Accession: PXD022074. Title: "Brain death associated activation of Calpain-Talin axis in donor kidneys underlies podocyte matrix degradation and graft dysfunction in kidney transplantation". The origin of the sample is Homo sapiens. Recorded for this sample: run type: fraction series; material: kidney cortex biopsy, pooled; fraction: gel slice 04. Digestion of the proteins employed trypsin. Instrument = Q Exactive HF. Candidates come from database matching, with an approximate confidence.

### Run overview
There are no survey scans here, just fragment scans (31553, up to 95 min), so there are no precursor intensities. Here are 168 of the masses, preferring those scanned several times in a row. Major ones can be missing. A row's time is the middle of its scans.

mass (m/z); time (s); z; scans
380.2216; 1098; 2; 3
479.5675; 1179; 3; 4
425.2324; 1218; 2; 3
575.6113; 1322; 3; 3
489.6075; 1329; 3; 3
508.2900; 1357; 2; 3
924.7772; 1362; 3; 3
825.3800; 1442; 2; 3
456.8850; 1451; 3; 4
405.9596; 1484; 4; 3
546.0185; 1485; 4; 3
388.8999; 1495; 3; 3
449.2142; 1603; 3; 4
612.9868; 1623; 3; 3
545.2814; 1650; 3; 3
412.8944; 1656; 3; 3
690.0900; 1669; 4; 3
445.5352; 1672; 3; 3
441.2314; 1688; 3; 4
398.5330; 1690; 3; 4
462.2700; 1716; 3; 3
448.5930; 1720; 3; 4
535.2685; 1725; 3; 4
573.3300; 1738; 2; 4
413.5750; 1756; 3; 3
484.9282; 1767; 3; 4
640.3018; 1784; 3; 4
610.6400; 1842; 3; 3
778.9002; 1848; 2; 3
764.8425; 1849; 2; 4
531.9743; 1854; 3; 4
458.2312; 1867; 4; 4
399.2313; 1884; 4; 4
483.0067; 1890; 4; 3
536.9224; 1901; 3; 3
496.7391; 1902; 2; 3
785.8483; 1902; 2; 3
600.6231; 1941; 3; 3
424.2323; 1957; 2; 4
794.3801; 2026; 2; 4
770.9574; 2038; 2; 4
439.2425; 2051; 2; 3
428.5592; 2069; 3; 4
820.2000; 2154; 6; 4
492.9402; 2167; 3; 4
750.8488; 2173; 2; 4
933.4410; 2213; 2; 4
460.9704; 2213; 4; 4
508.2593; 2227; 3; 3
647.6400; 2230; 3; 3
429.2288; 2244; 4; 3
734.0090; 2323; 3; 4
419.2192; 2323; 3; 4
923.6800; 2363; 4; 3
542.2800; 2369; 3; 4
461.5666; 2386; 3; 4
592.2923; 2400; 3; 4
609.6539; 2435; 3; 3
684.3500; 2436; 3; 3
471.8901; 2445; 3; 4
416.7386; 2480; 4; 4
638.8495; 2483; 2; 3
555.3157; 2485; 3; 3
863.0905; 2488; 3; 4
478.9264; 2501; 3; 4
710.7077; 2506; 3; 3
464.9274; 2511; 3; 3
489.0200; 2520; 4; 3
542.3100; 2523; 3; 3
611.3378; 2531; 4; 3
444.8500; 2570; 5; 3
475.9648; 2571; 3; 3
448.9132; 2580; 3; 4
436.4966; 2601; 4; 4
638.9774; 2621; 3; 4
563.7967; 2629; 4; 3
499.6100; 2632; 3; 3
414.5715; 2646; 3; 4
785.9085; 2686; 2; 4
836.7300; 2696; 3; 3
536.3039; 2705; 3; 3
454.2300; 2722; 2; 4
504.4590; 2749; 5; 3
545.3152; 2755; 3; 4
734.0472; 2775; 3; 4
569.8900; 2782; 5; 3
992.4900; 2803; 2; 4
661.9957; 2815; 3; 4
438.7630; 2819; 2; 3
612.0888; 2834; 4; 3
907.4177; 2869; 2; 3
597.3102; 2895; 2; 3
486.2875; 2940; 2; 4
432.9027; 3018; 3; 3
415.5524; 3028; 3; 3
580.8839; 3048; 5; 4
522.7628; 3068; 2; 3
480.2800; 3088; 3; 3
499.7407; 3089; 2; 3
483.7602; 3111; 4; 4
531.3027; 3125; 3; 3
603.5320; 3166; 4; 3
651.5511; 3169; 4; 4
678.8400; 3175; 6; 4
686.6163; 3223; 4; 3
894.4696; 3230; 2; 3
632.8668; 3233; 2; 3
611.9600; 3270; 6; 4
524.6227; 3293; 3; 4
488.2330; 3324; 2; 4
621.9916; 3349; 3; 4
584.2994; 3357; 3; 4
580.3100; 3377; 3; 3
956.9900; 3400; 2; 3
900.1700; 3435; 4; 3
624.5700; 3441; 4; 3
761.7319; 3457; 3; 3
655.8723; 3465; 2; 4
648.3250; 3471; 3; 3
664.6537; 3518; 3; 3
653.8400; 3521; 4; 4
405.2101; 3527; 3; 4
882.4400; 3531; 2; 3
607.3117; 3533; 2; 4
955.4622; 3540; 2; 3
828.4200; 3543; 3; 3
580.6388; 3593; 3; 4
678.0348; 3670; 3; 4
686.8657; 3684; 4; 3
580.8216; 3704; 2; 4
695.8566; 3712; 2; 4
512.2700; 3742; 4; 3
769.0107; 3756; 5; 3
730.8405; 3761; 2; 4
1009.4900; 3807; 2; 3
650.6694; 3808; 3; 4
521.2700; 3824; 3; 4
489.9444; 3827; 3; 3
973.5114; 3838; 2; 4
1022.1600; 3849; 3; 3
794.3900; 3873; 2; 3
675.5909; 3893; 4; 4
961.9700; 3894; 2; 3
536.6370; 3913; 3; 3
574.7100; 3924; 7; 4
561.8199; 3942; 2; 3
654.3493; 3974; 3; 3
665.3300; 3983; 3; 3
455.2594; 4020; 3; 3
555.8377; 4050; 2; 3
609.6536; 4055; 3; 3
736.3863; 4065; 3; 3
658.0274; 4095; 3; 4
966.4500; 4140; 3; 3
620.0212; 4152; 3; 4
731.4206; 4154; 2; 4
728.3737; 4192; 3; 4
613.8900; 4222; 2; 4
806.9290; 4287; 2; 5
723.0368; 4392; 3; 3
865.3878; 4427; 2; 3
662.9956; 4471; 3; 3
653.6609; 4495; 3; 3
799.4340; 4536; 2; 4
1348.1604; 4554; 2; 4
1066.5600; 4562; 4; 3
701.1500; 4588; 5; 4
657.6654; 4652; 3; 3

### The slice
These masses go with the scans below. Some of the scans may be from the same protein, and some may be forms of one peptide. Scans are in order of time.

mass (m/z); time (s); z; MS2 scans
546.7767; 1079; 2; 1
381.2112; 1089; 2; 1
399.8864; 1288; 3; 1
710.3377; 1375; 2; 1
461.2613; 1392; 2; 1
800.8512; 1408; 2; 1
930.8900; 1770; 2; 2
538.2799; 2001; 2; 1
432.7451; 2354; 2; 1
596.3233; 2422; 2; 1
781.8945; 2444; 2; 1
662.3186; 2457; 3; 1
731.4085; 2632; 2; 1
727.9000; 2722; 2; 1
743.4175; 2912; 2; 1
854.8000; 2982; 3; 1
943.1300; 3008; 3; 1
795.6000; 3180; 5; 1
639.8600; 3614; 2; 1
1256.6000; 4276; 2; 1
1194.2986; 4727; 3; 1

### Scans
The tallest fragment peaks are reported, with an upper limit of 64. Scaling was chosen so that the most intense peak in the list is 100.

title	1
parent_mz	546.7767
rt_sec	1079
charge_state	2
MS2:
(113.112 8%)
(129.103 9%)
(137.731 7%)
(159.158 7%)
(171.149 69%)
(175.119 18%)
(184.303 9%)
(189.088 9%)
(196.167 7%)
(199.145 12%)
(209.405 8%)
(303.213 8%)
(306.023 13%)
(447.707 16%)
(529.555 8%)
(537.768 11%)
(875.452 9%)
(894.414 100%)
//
Interpreted peaks: 171.149 -> a2, 175.119 -> y1, 199.145 -> b2, 303.213 -> y2, 447.707 -> y7 2+, 537.768 -> p-H2O 2+, 894.414 -> y7
Assignment: VVSSC(cam)QEKR (prob. 90%)
Source protein: Cation-independent mannose-6-phosphate receptor (IGF2R, P11717)

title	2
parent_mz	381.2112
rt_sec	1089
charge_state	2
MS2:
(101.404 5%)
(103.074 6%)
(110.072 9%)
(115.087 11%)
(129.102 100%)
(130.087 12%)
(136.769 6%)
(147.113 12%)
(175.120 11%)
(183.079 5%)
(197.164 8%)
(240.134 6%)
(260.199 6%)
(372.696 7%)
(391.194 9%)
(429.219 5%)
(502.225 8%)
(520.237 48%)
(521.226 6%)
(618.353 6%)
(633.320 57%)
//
Interpreted peaks: 129.102 -> y1-H2O, 130.087 -> y1-NH3, 147.113 -> y1, 260.199 -> y2, 372.696 -> p-NH3 2+, 502.225 -> b5, 633.320 -> y6
Assignment: KGNDSLK (prob. 90%)
Source protein: Gamma-aminobutyric acid receptor subunit rho-1 (GABRR1, P24046)

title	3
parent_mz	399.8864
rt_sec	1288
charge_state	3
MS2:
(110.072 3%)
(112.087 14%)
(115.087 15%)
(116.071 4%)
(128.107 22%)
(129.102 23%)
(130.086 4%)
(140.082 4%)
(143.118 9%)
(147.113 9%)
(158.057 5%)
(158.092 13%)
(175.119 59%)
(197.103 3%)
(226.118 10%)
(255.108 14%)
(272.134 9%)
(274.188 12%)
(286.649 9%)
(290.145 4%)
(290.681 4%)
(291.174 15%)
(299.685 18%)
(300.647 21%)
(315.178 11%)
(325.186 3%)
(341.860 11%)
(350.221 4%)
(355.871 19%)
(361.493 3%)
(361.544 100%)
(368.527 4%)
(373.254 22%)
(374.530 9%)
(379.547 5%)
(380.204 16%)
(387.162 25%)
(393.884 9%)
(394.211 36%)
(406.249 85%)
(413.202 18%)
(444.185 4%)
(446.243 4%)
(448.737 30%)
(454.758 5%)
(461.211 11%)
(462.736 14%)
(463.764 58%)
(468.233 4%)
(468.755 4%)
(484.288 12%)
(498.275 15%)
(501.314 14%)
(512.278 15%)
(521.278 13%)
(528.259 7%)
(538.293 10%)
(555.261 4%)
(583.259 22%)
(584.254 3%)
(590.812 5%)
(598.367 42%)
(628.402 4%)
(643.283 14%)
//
Interpreted peaks: 112.087 -> R-NH3 immonium, 158.092 -> y1-NH3, 175.119 -> y1, 226.118 -> int. PQ, 255.108 -> b2-NH3, 272.134 -> b2, 274.188 -> y2, 291.174 -> y5-NH3 2+, 299.685 -> y5 2+, 300.647 -> b5 2+, 325.186 -> int. PQV, 361.544 -> y9 3+, 373.254 -> y3, 387.162 -> b3, 393.884 -> p-H2O 3+, 394.211 -> p-NH3 3+, 406.249 -> y7 2+, 413.202 -> b7 2+, 444.185 -> b4, 454.758 -> y8-H2O 2+, 462.736 -> b8 2+, 463.764 -> y8 2+, 484.288 -> y4-NH3, 501.314 -> y4, 583.259 -> b5-NH3, 598.367 -> y5
Assignment: DRDGRPQVVR (prob. 99%)
Source protein: Tenascin-X (TNXB, P22105)

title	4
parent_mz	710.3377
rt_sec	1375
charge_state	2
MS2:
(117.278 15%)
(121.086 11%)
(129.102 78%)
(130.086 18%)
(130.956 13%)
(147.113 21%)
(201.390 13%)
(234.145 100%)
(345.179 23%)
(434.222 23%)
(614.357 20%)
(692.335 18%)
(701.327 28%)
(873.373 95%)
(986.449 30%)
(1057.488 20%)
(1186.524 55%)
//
Interpreted peaks: 129.102 -> y1-H2O, 130.086 -> y1-NH3, 147.113 -> y1, 234.145 -> y2, 345.179 -> y3-H2O, 434.222 -> y4, 701.327 -> p-H2O 2+, 873.373 -> b8, 986.449 -> b9, 1057.488 -> b10, 1186.524 -> b11
Assignment: NRSAEEGELAESK (prob. 90%)
Source protein: 182 kDa tankyrase-1-binding protein (TNKS1BP1, Q9C0C2)

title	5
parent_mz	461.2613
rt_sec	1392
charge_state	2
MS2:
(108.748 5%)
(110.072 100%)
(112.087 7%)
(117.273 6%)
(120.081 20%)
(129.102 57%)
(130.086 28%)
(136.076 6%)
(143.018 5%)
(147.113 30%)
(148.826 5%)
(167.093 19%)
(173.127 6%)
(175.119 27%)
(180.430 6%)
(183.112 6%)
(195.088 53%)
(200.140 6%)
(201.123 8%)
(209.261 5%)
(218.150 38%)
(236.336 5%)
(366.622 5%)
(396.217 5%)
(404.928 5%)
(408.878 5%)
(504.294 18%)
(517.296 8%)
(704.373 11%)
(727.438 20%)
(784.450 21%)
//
Interpreted peaks: 110.072 -> H immonium, 129.102 -> y1-H2O, 130.086 -> y1-NH3, 147.113 -> y1, 167.093 -> a2, 195.088 -> b2, 200.140 -> y2-H2O, 201.123 -> y2-NH3, 218.150 -> y2, 504.294 -> b5, 517.296 -> y5, 704.373 -> b7, 727.438 -> y7, 784.450 -> y8
Assignment: HGPLVAEAK (prob. 99%)
Source protein: Tenascin-X (TNXB, P22105)

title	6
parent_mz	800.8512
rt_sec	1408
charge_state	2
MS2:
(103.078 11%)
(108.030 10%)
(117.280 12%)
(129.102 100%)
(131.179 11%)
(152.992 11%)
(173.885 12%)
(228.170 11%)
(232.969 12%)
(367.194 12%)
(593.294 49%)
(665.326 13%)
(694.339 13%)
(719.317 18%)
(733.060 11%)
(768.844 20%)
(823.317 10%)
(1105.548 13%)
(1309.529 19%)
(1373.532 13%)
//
Interpreted peaks: 129.102 -> y1-H2O, 228.170 -> b2, 367.194 -> y3, 593.294 -> y5, 694.339 -> y6, 1309.529 -> y11-CH4SO, 1373.532 -> y11
Assignment: VKM(ox)DC(cam)QETPEGYK (prob. 90%)
Source protein: Filamin-B (FLNB, O75369)

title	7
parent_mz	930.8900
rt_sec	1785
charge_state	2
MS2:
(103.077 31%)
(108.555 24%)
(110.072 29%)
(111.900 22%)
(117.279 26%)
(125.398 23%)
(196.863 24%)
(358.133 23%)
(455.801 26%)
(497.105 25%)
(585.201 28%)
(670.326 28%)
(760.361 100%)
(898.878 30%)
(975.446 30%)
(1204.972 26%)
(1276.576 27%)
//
Interpreted peaks: 110.072 -> H immonium, 585.201 -> b4, 760.361 -> y7, 975.446 -> y10, 1276.576 -> y13
Assignment: (ac)-M(ox)EEHTEAGSAPEMGAQK (prob. 60%)
Source protein: Sodium/glucose cotransporter 2 (SLC5A2, P31639), if the peptide is right

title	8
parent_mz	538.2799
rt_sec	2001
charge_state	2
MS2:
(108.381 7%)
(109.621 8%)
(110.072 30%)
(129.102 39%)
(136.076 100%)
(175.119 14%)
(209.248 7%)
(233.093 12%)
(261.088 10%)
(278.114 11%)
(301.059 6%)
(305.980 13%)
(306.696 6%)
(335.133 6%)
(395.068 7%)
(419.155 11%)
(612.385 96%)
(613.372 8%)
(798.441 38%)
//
Interpreted peaks: 136.076 -> Y immonium, 175.119 -> y1, 261.088 -> b2-NH3, 278.114 -> b2, 306.696 -> y5 2+, 335.133 -> b3, 612.385 -> y5, 798.441 -> y7
Assignment: YNGEPVQIR (prob. 98%)
Source protein: Villin-1 (VIL1, P09327)

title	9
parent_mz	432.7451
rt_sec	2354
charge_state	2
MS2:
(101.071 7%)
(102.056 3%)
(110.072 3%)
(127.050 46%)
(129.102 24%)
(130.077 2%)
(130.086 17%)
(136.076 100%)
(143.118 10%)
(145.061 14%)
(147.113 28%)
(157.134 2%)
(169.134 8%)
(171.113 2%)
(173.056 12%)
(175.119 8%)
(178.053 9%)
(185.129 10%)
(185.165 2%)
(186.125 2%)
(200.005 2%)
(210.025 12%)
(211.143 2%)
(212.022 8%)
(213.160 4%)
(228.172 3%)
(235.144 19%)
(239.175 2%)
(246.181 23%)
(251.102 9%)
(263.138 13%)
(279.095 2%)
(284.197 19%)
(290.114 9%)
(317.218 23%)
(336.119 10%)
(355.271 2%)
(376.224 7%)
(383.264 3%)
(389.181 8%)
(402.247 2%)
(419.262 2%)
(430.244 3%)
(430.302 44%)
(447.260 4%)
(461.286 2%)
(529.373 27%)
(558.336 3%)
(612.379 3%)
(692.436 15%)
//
Interpreted peaks: 129.102 -> y1-H2O, 130.086 -> y1-NH3, 136.076 -> Y immonium, 143.118 -> int. AV-CO, 145.061 -> a2, 147.113 -> y1, 157.134 -> int. LA-CO, 171.113 -> int. AV, 173.056 -> b2, 185.129 -> int. LA, 185.165 -> int. VL-CO, 213.160 -> int. VL, 228.172 -> y2-H2O, 235.144 -> int. YV-CO, 246.181 -> y2, 251.102 -> int. DY-CO, 263.138 -> int. YV, 279.095 -> int. DY, 284.197 -> int. VLA, 317.218 -> y3, 336.119 -> b3, 376.224 -> int. YVL, 383.264 -> int. VLAV, 430.302 -> y4, 447.260 -> int. YVLA, 529.373 -> y5, 692.436 -> y6
Assignment: GDYVLAVK (prob. 99%)
Source protein: Filamin-B (FLNB, O75369)

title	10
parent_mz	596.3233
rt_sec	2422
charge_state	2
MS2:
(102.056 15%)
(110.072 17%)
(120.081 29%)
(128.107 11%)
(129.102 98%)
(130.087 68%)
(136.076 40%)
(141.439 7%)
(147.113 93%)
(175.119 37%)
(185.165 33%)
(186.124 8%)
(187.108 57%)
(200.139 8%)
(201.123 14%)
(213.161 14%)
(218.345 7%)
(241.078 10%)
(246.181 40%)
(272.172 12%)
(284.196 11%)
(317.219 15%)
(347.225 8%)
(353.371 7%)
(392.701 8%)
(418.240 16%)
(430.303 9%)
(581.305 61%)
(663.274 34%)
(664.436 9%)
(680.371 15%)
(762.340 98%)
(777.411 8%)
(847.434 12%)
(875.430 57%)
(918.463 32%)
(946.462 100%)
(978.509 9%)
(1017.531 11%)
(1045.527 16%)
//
Interpreted peaks: no ion series assigned
Assignment: no peptide assigned

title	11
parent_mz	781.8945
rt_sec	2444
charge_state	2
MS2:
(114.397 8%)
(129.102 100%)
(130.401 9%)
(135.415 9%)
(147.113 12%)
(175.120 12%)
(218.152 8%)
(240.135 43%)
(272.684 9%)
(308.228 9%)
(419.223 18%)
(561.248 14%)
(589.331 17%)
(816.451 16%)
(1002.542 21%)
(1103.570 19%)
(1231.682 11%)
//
Interpreted peaks: 129.102 -> y1-H2O, 147.113 -> y1, 218.152 -> y2, 419.223 -> y4, 561.248 -> b5, 589.331 -> y6, 816.451 -> y8, 1002.542 -> y9, 1103.570 -> y10, 1231.682 -> y11
Assignment: SDEKTWNLGLSNAK (prob. 99%)
Source protein: Cation-independent mannose-6-phosphate receptor (IGF2R, P11717)

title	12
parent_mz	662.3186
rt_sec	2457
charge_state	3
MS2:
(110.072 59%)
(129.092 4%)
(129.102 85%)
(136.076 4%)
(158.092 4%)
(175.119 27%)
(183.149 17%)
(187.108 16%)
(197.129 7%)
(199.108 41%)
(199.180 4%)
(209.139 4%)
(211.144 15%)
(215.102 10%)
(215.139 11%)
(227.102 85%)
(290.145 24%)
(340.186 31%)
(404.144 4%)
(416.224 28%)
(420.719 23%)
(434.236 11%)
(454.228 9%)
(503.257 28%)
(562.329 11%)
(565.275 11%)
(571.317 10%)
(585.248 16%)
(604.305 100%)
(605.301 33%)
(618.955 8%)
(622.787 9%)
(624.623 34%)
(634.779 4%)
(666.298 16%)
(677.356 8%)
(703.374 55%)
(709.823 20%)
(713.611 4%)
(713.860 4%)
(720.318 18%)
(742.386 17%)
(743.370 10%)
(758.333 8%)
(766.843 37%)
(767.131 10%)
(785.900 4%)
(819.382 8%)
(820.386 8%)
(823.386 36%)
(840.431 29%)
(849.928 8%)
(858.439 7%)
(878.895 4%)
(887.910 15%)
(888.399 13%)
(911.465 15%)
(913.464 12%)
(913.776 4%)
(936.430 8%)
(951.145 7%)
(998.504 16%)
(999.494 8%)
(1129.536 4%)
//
Interpreted peaks: 110.072 -> H immonium, 158.092 -> y1-NH3, 175.119 -> y1, 183.149 -> a2, 199.108 -> int. PE-CO, 211.144 -> b2, 227.102 -> int. PE, 340.186 -> b3, 404.144 -> int. NSSD, 416.224 -> y4, 420.719 -> y8 2+, 454.228 -> int. PEIN, 503.257 -> y5, 565.275 -> y11 2+, 604.305 -> y6, 622.787 -> y12 2+, 624.623 -> y18 3+, 666.298 -> y13 2+, 703.374 -> y7, 709.823 -> y14 2+, 758.333 -> y15-NH3 2+, 766.843 -> y15 2+, 823.386 -> y16 2+, 840.431 -> y8, 878.895 -> y17-H2O 2+, 887.910 -> y17 2+, 911.465 -> y9, 936.430 -> y18 2+, 998.504 -> y10, 1129.536 -> y11
Assignment: IPEINSSDMSAHVTSPSGR (prob. 99%)
Source protein: Filamin-B (FLNB, O75369)

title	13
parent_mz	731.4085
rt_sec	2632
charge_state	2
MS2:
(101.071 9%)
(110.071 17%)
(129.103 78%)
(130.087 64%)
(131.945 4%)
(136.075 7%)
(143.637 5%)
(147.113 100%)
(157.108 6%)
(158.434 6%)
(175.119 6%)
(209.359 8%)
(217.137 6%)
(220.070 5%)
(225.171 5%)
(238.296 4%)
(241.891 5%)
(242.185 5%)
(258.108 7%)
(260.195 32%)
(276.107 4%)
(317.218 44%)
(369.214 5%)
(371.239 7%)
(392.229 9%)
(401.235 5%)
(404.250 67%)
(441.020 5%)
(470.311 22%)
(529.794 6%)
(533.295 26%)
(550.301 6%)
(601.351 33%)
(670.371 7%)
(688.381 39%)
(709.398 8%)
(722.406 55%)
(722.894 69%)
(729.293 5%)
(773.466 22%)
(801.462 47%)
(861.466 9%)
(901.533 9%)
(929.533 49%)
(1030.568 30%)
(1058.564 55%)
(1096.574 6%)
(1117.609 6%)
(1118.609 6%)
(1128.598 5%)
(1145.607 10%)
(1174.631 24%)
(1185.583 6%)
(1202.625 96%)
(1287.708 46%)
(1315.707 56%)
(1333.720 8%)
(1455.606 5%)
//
Interpreted peaks: 101.071 -> Q immonium, 129.103 -> y1-H2O, 130.087 -> y1-NH3, 147.113 -> y1, 242.185 -> y2-H2O, 258.108 -> int. QE, 260.195 -> y2, 317.218 -> y3, 371.239 -> b3, 392.229 -> b7-H2O 2+, 401.235 -> b7 2+, 404.250 -> y4, 470.311 -> b4, 529.794 -> b9 2+, 533.295 -> y5, 601.351 -> b5, 670.371 -> b6-H2O, 688.381 -> b6, 722.406 -> p-H2O 2+, 722.894 -> p-NH3 2+, 773.466 -> a7, 801.462 -> b7, 861.466 -> y8, 901.533 -> a8, 929.533 -> b8, 1030.568 -> a9, 1058.564 -> b9, 1117.609 -> a10, 1118.609 -> a10 M+1, 1145.607 -> b10, 1174.631 -> y11-H2O, 1185.583 -> b11-NH3, 1202.625 -> b11, 1287.708 -> y12-H2O, 1315.707 -> b12
Assignment: RLTVMSLQESGLK (prob. 99%)
Source protein: Filamin-B (FLNB, O75369)

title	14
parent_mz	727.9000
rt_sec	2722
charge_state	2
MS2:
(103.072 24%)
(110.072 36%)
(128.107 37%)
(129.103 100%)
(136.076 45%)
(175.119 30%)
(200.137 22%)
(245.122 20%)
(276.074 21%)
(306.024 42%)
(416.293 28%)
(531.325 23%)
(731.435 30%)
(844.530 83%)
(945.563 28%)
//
Interpreted peaks: 136.076 -> Y immonium, 175.119 -> y1, 416.293 -> y3, 531.325 -> y4, 731.435 -> y6, 844.530 -> y7, 945.563 -> y8
Assignment: SATSYTLSLDKLR (prob. 99%)
Source protein: Protein sidekick-1 (SDK1, Q7Z5N4)

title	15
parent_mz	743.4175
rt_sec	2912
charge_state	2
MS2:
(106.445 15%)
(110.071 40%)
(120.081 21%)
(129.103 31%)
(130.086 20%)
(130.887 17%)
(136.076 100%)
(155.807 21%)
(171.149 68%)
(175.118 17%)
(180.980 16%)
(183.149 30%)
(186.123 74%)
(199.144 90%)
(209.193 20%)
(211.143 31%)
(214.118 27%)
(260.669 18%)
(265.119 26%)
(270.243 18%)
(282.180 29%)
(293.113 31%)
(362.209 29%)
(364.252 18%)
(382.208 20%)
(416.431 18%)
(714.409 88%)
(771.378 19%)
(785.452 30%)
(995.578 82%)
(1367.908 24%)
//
Interpreted peaks: 129.103 -> y1-H2O, 130.086 -> y1-NH3, 136.076 -> Y immonium, 171.149 -> a2, 183.149 -> int. PL-CO, 199.144 -> b2, 211.143 -> int. PL, 265.119 -> int. YE-CO, 282.180 -> int. PLA, 293.113 -> int. YE, 362.209 -> b3, 382.208 -> int. PVQG, 714.409 -> y7, 785.452 -> y8, 995.578 -> y10
Assignment: VVYEPLAPVQGVSK (prob. 90%)
Source protein: Protein sidekick-1 (SDK1, Q7Z5N4)

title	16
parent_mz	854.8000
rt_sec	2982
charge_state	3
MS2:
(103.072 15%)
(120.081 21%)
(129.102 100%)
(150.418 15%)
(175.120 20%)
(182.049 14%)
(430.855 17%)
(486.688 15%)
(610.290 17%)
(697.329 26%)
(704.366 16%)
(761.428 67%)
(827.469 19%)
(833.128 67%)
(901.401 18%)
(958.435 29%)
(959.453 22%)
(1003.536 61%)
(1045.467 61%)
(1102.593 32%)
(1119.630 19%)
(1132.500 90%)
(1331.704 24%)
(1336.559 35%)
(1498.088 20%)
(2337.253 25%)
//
Interpreted peaks: 120.081 -> F immonium, 175.120 -> y1, 704.366 -> b6, 761.428 -> y7, 1003.536 -> y9, 1102.593 -> y10, 1331.704 -> b12
Assignment: RLTVM(ox)SLQESGLKVNQPASFAIR via the M+1 peak (prob. 90%)
Source protein: Filamin-B (FLNB, O75369)

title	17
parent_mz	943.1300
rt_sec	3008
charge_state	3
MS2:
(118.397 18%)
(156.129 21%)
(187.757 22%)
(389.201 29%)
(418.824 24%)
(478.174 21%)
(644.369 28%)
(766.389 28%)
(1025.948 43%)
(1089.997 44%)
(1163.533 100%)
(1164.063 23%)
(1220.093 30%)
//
Interpreted peaks: 389.201 -> b4, 644.369 -> y11 2+, 766.389 -> y13 2+, 1025.948 -> y17 2+, 1089.997 -> y18 2+, 1163.533 -> y19 2+, 1220.093 -> y20 2+
Assignment: TSSIIFKC(cam)DEDEDIGRPQVFSEVR (prob. 90%)
Source protein: Cation-independent mannose-6-phosphate receptor (IGF2R, P11717)

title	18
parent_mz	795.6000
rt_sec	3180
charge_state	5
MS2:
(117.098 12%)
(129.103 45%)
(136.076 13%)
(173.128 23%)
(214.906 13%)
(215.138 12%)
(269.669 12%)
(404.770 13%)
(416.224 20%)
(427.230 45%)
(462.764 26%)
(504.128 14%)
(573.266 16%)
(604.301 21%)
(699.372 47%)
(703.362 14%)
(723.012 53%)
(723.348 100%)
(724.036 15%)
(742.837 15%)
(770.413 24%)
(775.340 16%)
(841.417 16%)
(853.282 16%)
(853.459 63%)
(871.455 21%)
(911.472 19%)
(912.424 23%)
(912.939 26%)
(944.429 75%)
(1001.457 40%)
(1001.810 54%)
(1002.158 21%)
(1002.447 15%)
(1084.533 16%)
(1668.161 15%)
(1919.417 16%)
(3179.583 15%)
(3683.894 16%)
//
Interpreted peaks: 416.224 -> b4, 427.230 -> b9-H2O 2+, 573.266 -> y11 2+, 604.301 -> y6, 699.372 -> b7, 703.362 -> y7, 770.413 -> b8, 853.459 -> b9-H2O, 871.455 -> b9, 911.472 -> y9, 912.424 -> y18-CH4SO 2+, 944.429 -> y18 2+
Assignment: TSRAPSVATVGSIC(cam)DLNLKIPEINSSDM(ox)SAHVTSPSGR via the M+3 peak (prob. 40%); alternatively TSRAPSVATVGSIC(cam)DLNLKIPEIN(deam)SSDM(ox)SAHVTSPSGR via the M+2 peak (prob. 10%); alternatively TSRAPSVATVGSIC(cam)DLN(deam)LKIPEINSSDM(ox)SAHVTSPSGR via the M+2 peak (prob. 10%)
Either deamidation, or the instrument picked a heavier isotope.
Source protein: Filamin-B (FLNB, O75369), if the peptide is right

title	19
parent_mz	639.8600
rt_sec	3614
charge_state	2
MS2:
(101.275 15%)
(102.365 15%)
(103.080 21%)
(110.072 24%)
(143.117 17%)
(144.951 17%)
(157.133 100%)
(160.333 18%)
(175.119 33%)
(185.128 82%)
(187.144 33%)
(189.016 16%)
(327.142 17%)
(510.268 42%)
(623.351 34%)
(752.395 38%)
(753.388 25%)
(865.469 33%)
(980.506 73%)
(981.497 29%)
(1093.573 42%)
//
Interpreted peaks: no ion series assigned
Assignment: unidentified

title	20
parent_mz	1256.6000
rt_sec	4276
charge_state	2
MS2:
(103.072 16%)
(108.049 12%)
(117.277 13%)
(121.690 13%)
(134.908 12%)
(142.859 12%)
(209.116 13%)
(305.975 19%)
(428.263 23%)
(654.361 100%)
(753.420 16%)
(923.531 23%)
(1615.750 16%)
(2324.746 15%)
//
Interpreted peaks: 428.263 -> y4, 654.361 -> y6, 753.420 -> y7, 923.531 -> y9
Assignment: IGDTAFYEDATEFEGLVPEPGVR (prob. 60%)
Source protein: Sulfate anion transporter 1 (SLC26A1, Q9H2B4), if the peptide is right

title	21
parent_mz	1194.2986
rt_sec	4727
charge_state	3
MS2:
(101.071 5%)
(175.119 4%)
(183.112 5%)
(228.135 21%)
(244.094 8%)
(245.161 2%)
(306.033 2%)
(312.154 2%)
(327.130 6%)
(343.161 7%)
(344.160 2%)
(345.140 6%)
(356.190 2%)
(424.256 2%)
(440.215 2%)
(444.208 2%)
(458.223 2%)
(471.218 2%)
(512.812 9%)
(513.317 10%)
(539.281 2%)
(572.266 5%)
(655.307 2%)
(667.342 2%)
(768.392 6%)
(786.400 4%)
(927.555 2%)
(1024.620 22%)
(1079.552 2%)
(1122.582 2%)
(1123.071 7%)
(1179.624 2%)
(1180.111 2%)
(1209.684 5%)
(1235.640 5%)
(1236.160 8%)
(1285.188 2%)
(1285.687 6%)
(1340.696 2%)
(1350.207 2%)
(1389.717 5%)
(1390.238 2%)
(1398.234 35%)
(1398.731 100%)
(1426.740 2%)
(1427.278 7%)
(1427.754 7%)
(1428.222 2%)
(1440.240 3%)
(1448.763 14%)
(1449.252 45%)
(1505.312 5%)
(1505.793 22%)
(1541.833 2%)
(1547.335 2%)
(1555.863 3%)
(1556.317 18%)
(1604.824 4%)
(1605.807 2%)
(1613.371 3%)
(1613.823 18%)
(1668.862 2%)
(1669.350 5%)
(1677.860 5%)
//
Interpreted peaks: 101.071 -> a2, 175.119 -> y1, 228.135 -> b3, 327.130 -> int. QDT-H2O, 343.161 -> int. VQD, 345.140 -> int. QDT, 356.190 -> b4, 444.208 -> int. VQDT, 458.223 -> int. QDTL, 471.218 -> b5, 512.812 -> y10 2+, 513.317 -> y10 2+ M+1, 572.266 -> b6, 667.342 -> b7-H2O, 768.392 -> b8-H2O, 786.400 -> b8, 927.555 -> y9, 1024.620 -> y10, 1122.582 -> y21 2+, 1209.684 -> y12, 1235.640 -> y23 2+, 1285.188 -> y24 2+, 1340.696 -> y25-H2O 2+, 1389.717 -> y26-NH3 2+, 1398.234 -> y26 2+, 1398.731 -> y26 2+ M+1, 1427.754 -> y14, 1440.240 -> y27-NH3 2+, 1448.763 -> y27 2+, 1505.312 -> y28 2+, 1547.335 -> y29-NH3 2+, 1555.863 -> y29 2+, 1604.824 -> y30-NH3 2+, 1613.371 -> y30 2+, 1668.862 -> y31-NH3 2+, 1669.350 -> y31-NH3 2+ M+1
Assignment: GAVQDTLTPEVLLSAMREELSMGQPPASLGTLLR (prob. 90%)
Source protein: Solute carrier family 22 member 12 (SLC22A12, Q96S37)

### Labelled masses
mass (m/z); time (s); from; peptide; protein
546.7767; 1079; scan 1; VVSSC(cam)QEKR; IGF2R
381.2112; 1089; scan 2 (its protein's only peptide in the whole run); KGNDSLK; GABRR1 (rests on one peptide)
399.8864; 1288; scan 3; DRDGRPQVVR; TNXB
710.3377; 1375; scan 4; NRSAEEGELAESK; TNKS1BP1
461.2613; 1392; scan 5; HGPLVAEAK; TNXB
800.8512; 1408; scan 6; VKM(ox)DC(cam)QETPEGYK; FLNB
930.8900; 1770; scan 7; (ac)-M(ox)EEHTEAGSAPEMGAQK (uncertain); SLC5A2, if the peptide is right
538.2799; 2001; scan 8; YNGEPVQIR; VIL1
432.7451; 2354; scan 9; GDYVLAVK; FLNB
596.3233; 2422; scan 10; unassigned; -
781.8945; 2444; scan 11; SDEKTWNLGLSNAK; IGF2R
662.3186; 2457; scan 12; IPEINSSDMSAHVTSPSGR; FLNB
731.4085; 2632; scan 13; RLTVMSLQESGLK; FLNB
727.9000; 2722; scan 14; SATSYTLSLDKLR; SDK1
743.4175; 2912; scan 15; VVYEPLAPVQGVSK; SDK1
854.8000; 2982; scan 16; RLTVM(ox)SLQESGLKVNQPASFAIR via the M+1 peak; FLNB
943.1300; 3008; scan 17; TSSIIFKC(cam)DEDEDIGRPQVFSEVR; IGF2R
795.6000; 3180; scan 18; TSRAPSVATVGSIC(cam)DLNLKIPEINSSDM(ox)SAHVTSPSGR via the M+3 peak (only a guess); FLNB, if the peptide is right
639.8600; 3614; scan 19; unassigned; -
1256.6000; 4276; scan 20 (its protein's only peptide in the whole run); IGDTAFYEDATEFEGLVPEPGVR (uncertain); SLC26A1, if the peptide is right (rests on one peptide)
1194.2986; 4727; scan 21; GAVQDTLTPEVLLSAMREELSMGQPPASLGTLLR; SLC22A12

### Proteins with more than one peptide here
- Scans 1, 11 and 17: 3 peptides of Cation-independent mannose-6-phosphate receptor (IGF2R, P11717). These scans cover residues 684-697, 1278-1286 and 1950-1973 of its 2491 residues.
- Scans 3 and 5: 2 peptides of Tenascin-X (TNXB, P22105). These scans cover residues 1139-1147 and 2131-2140 of its 4244 residues.
- Scans 6, 9, 12, 13 and 16: 5 peptides of Filamin-B (FLNB, O75369). These scans cover residues 2121-2139, 2289-2311, 2427-2439 and 2579-2586 of its 2602 residues. Scan 18 may belong here too.
- Scans 14 and 15: 2 peptides of Protein sidekick-1 (SDK1, Q7Z5N4). These scans cover residues 1837-1850 and 1957-1969 of its 2213 residues.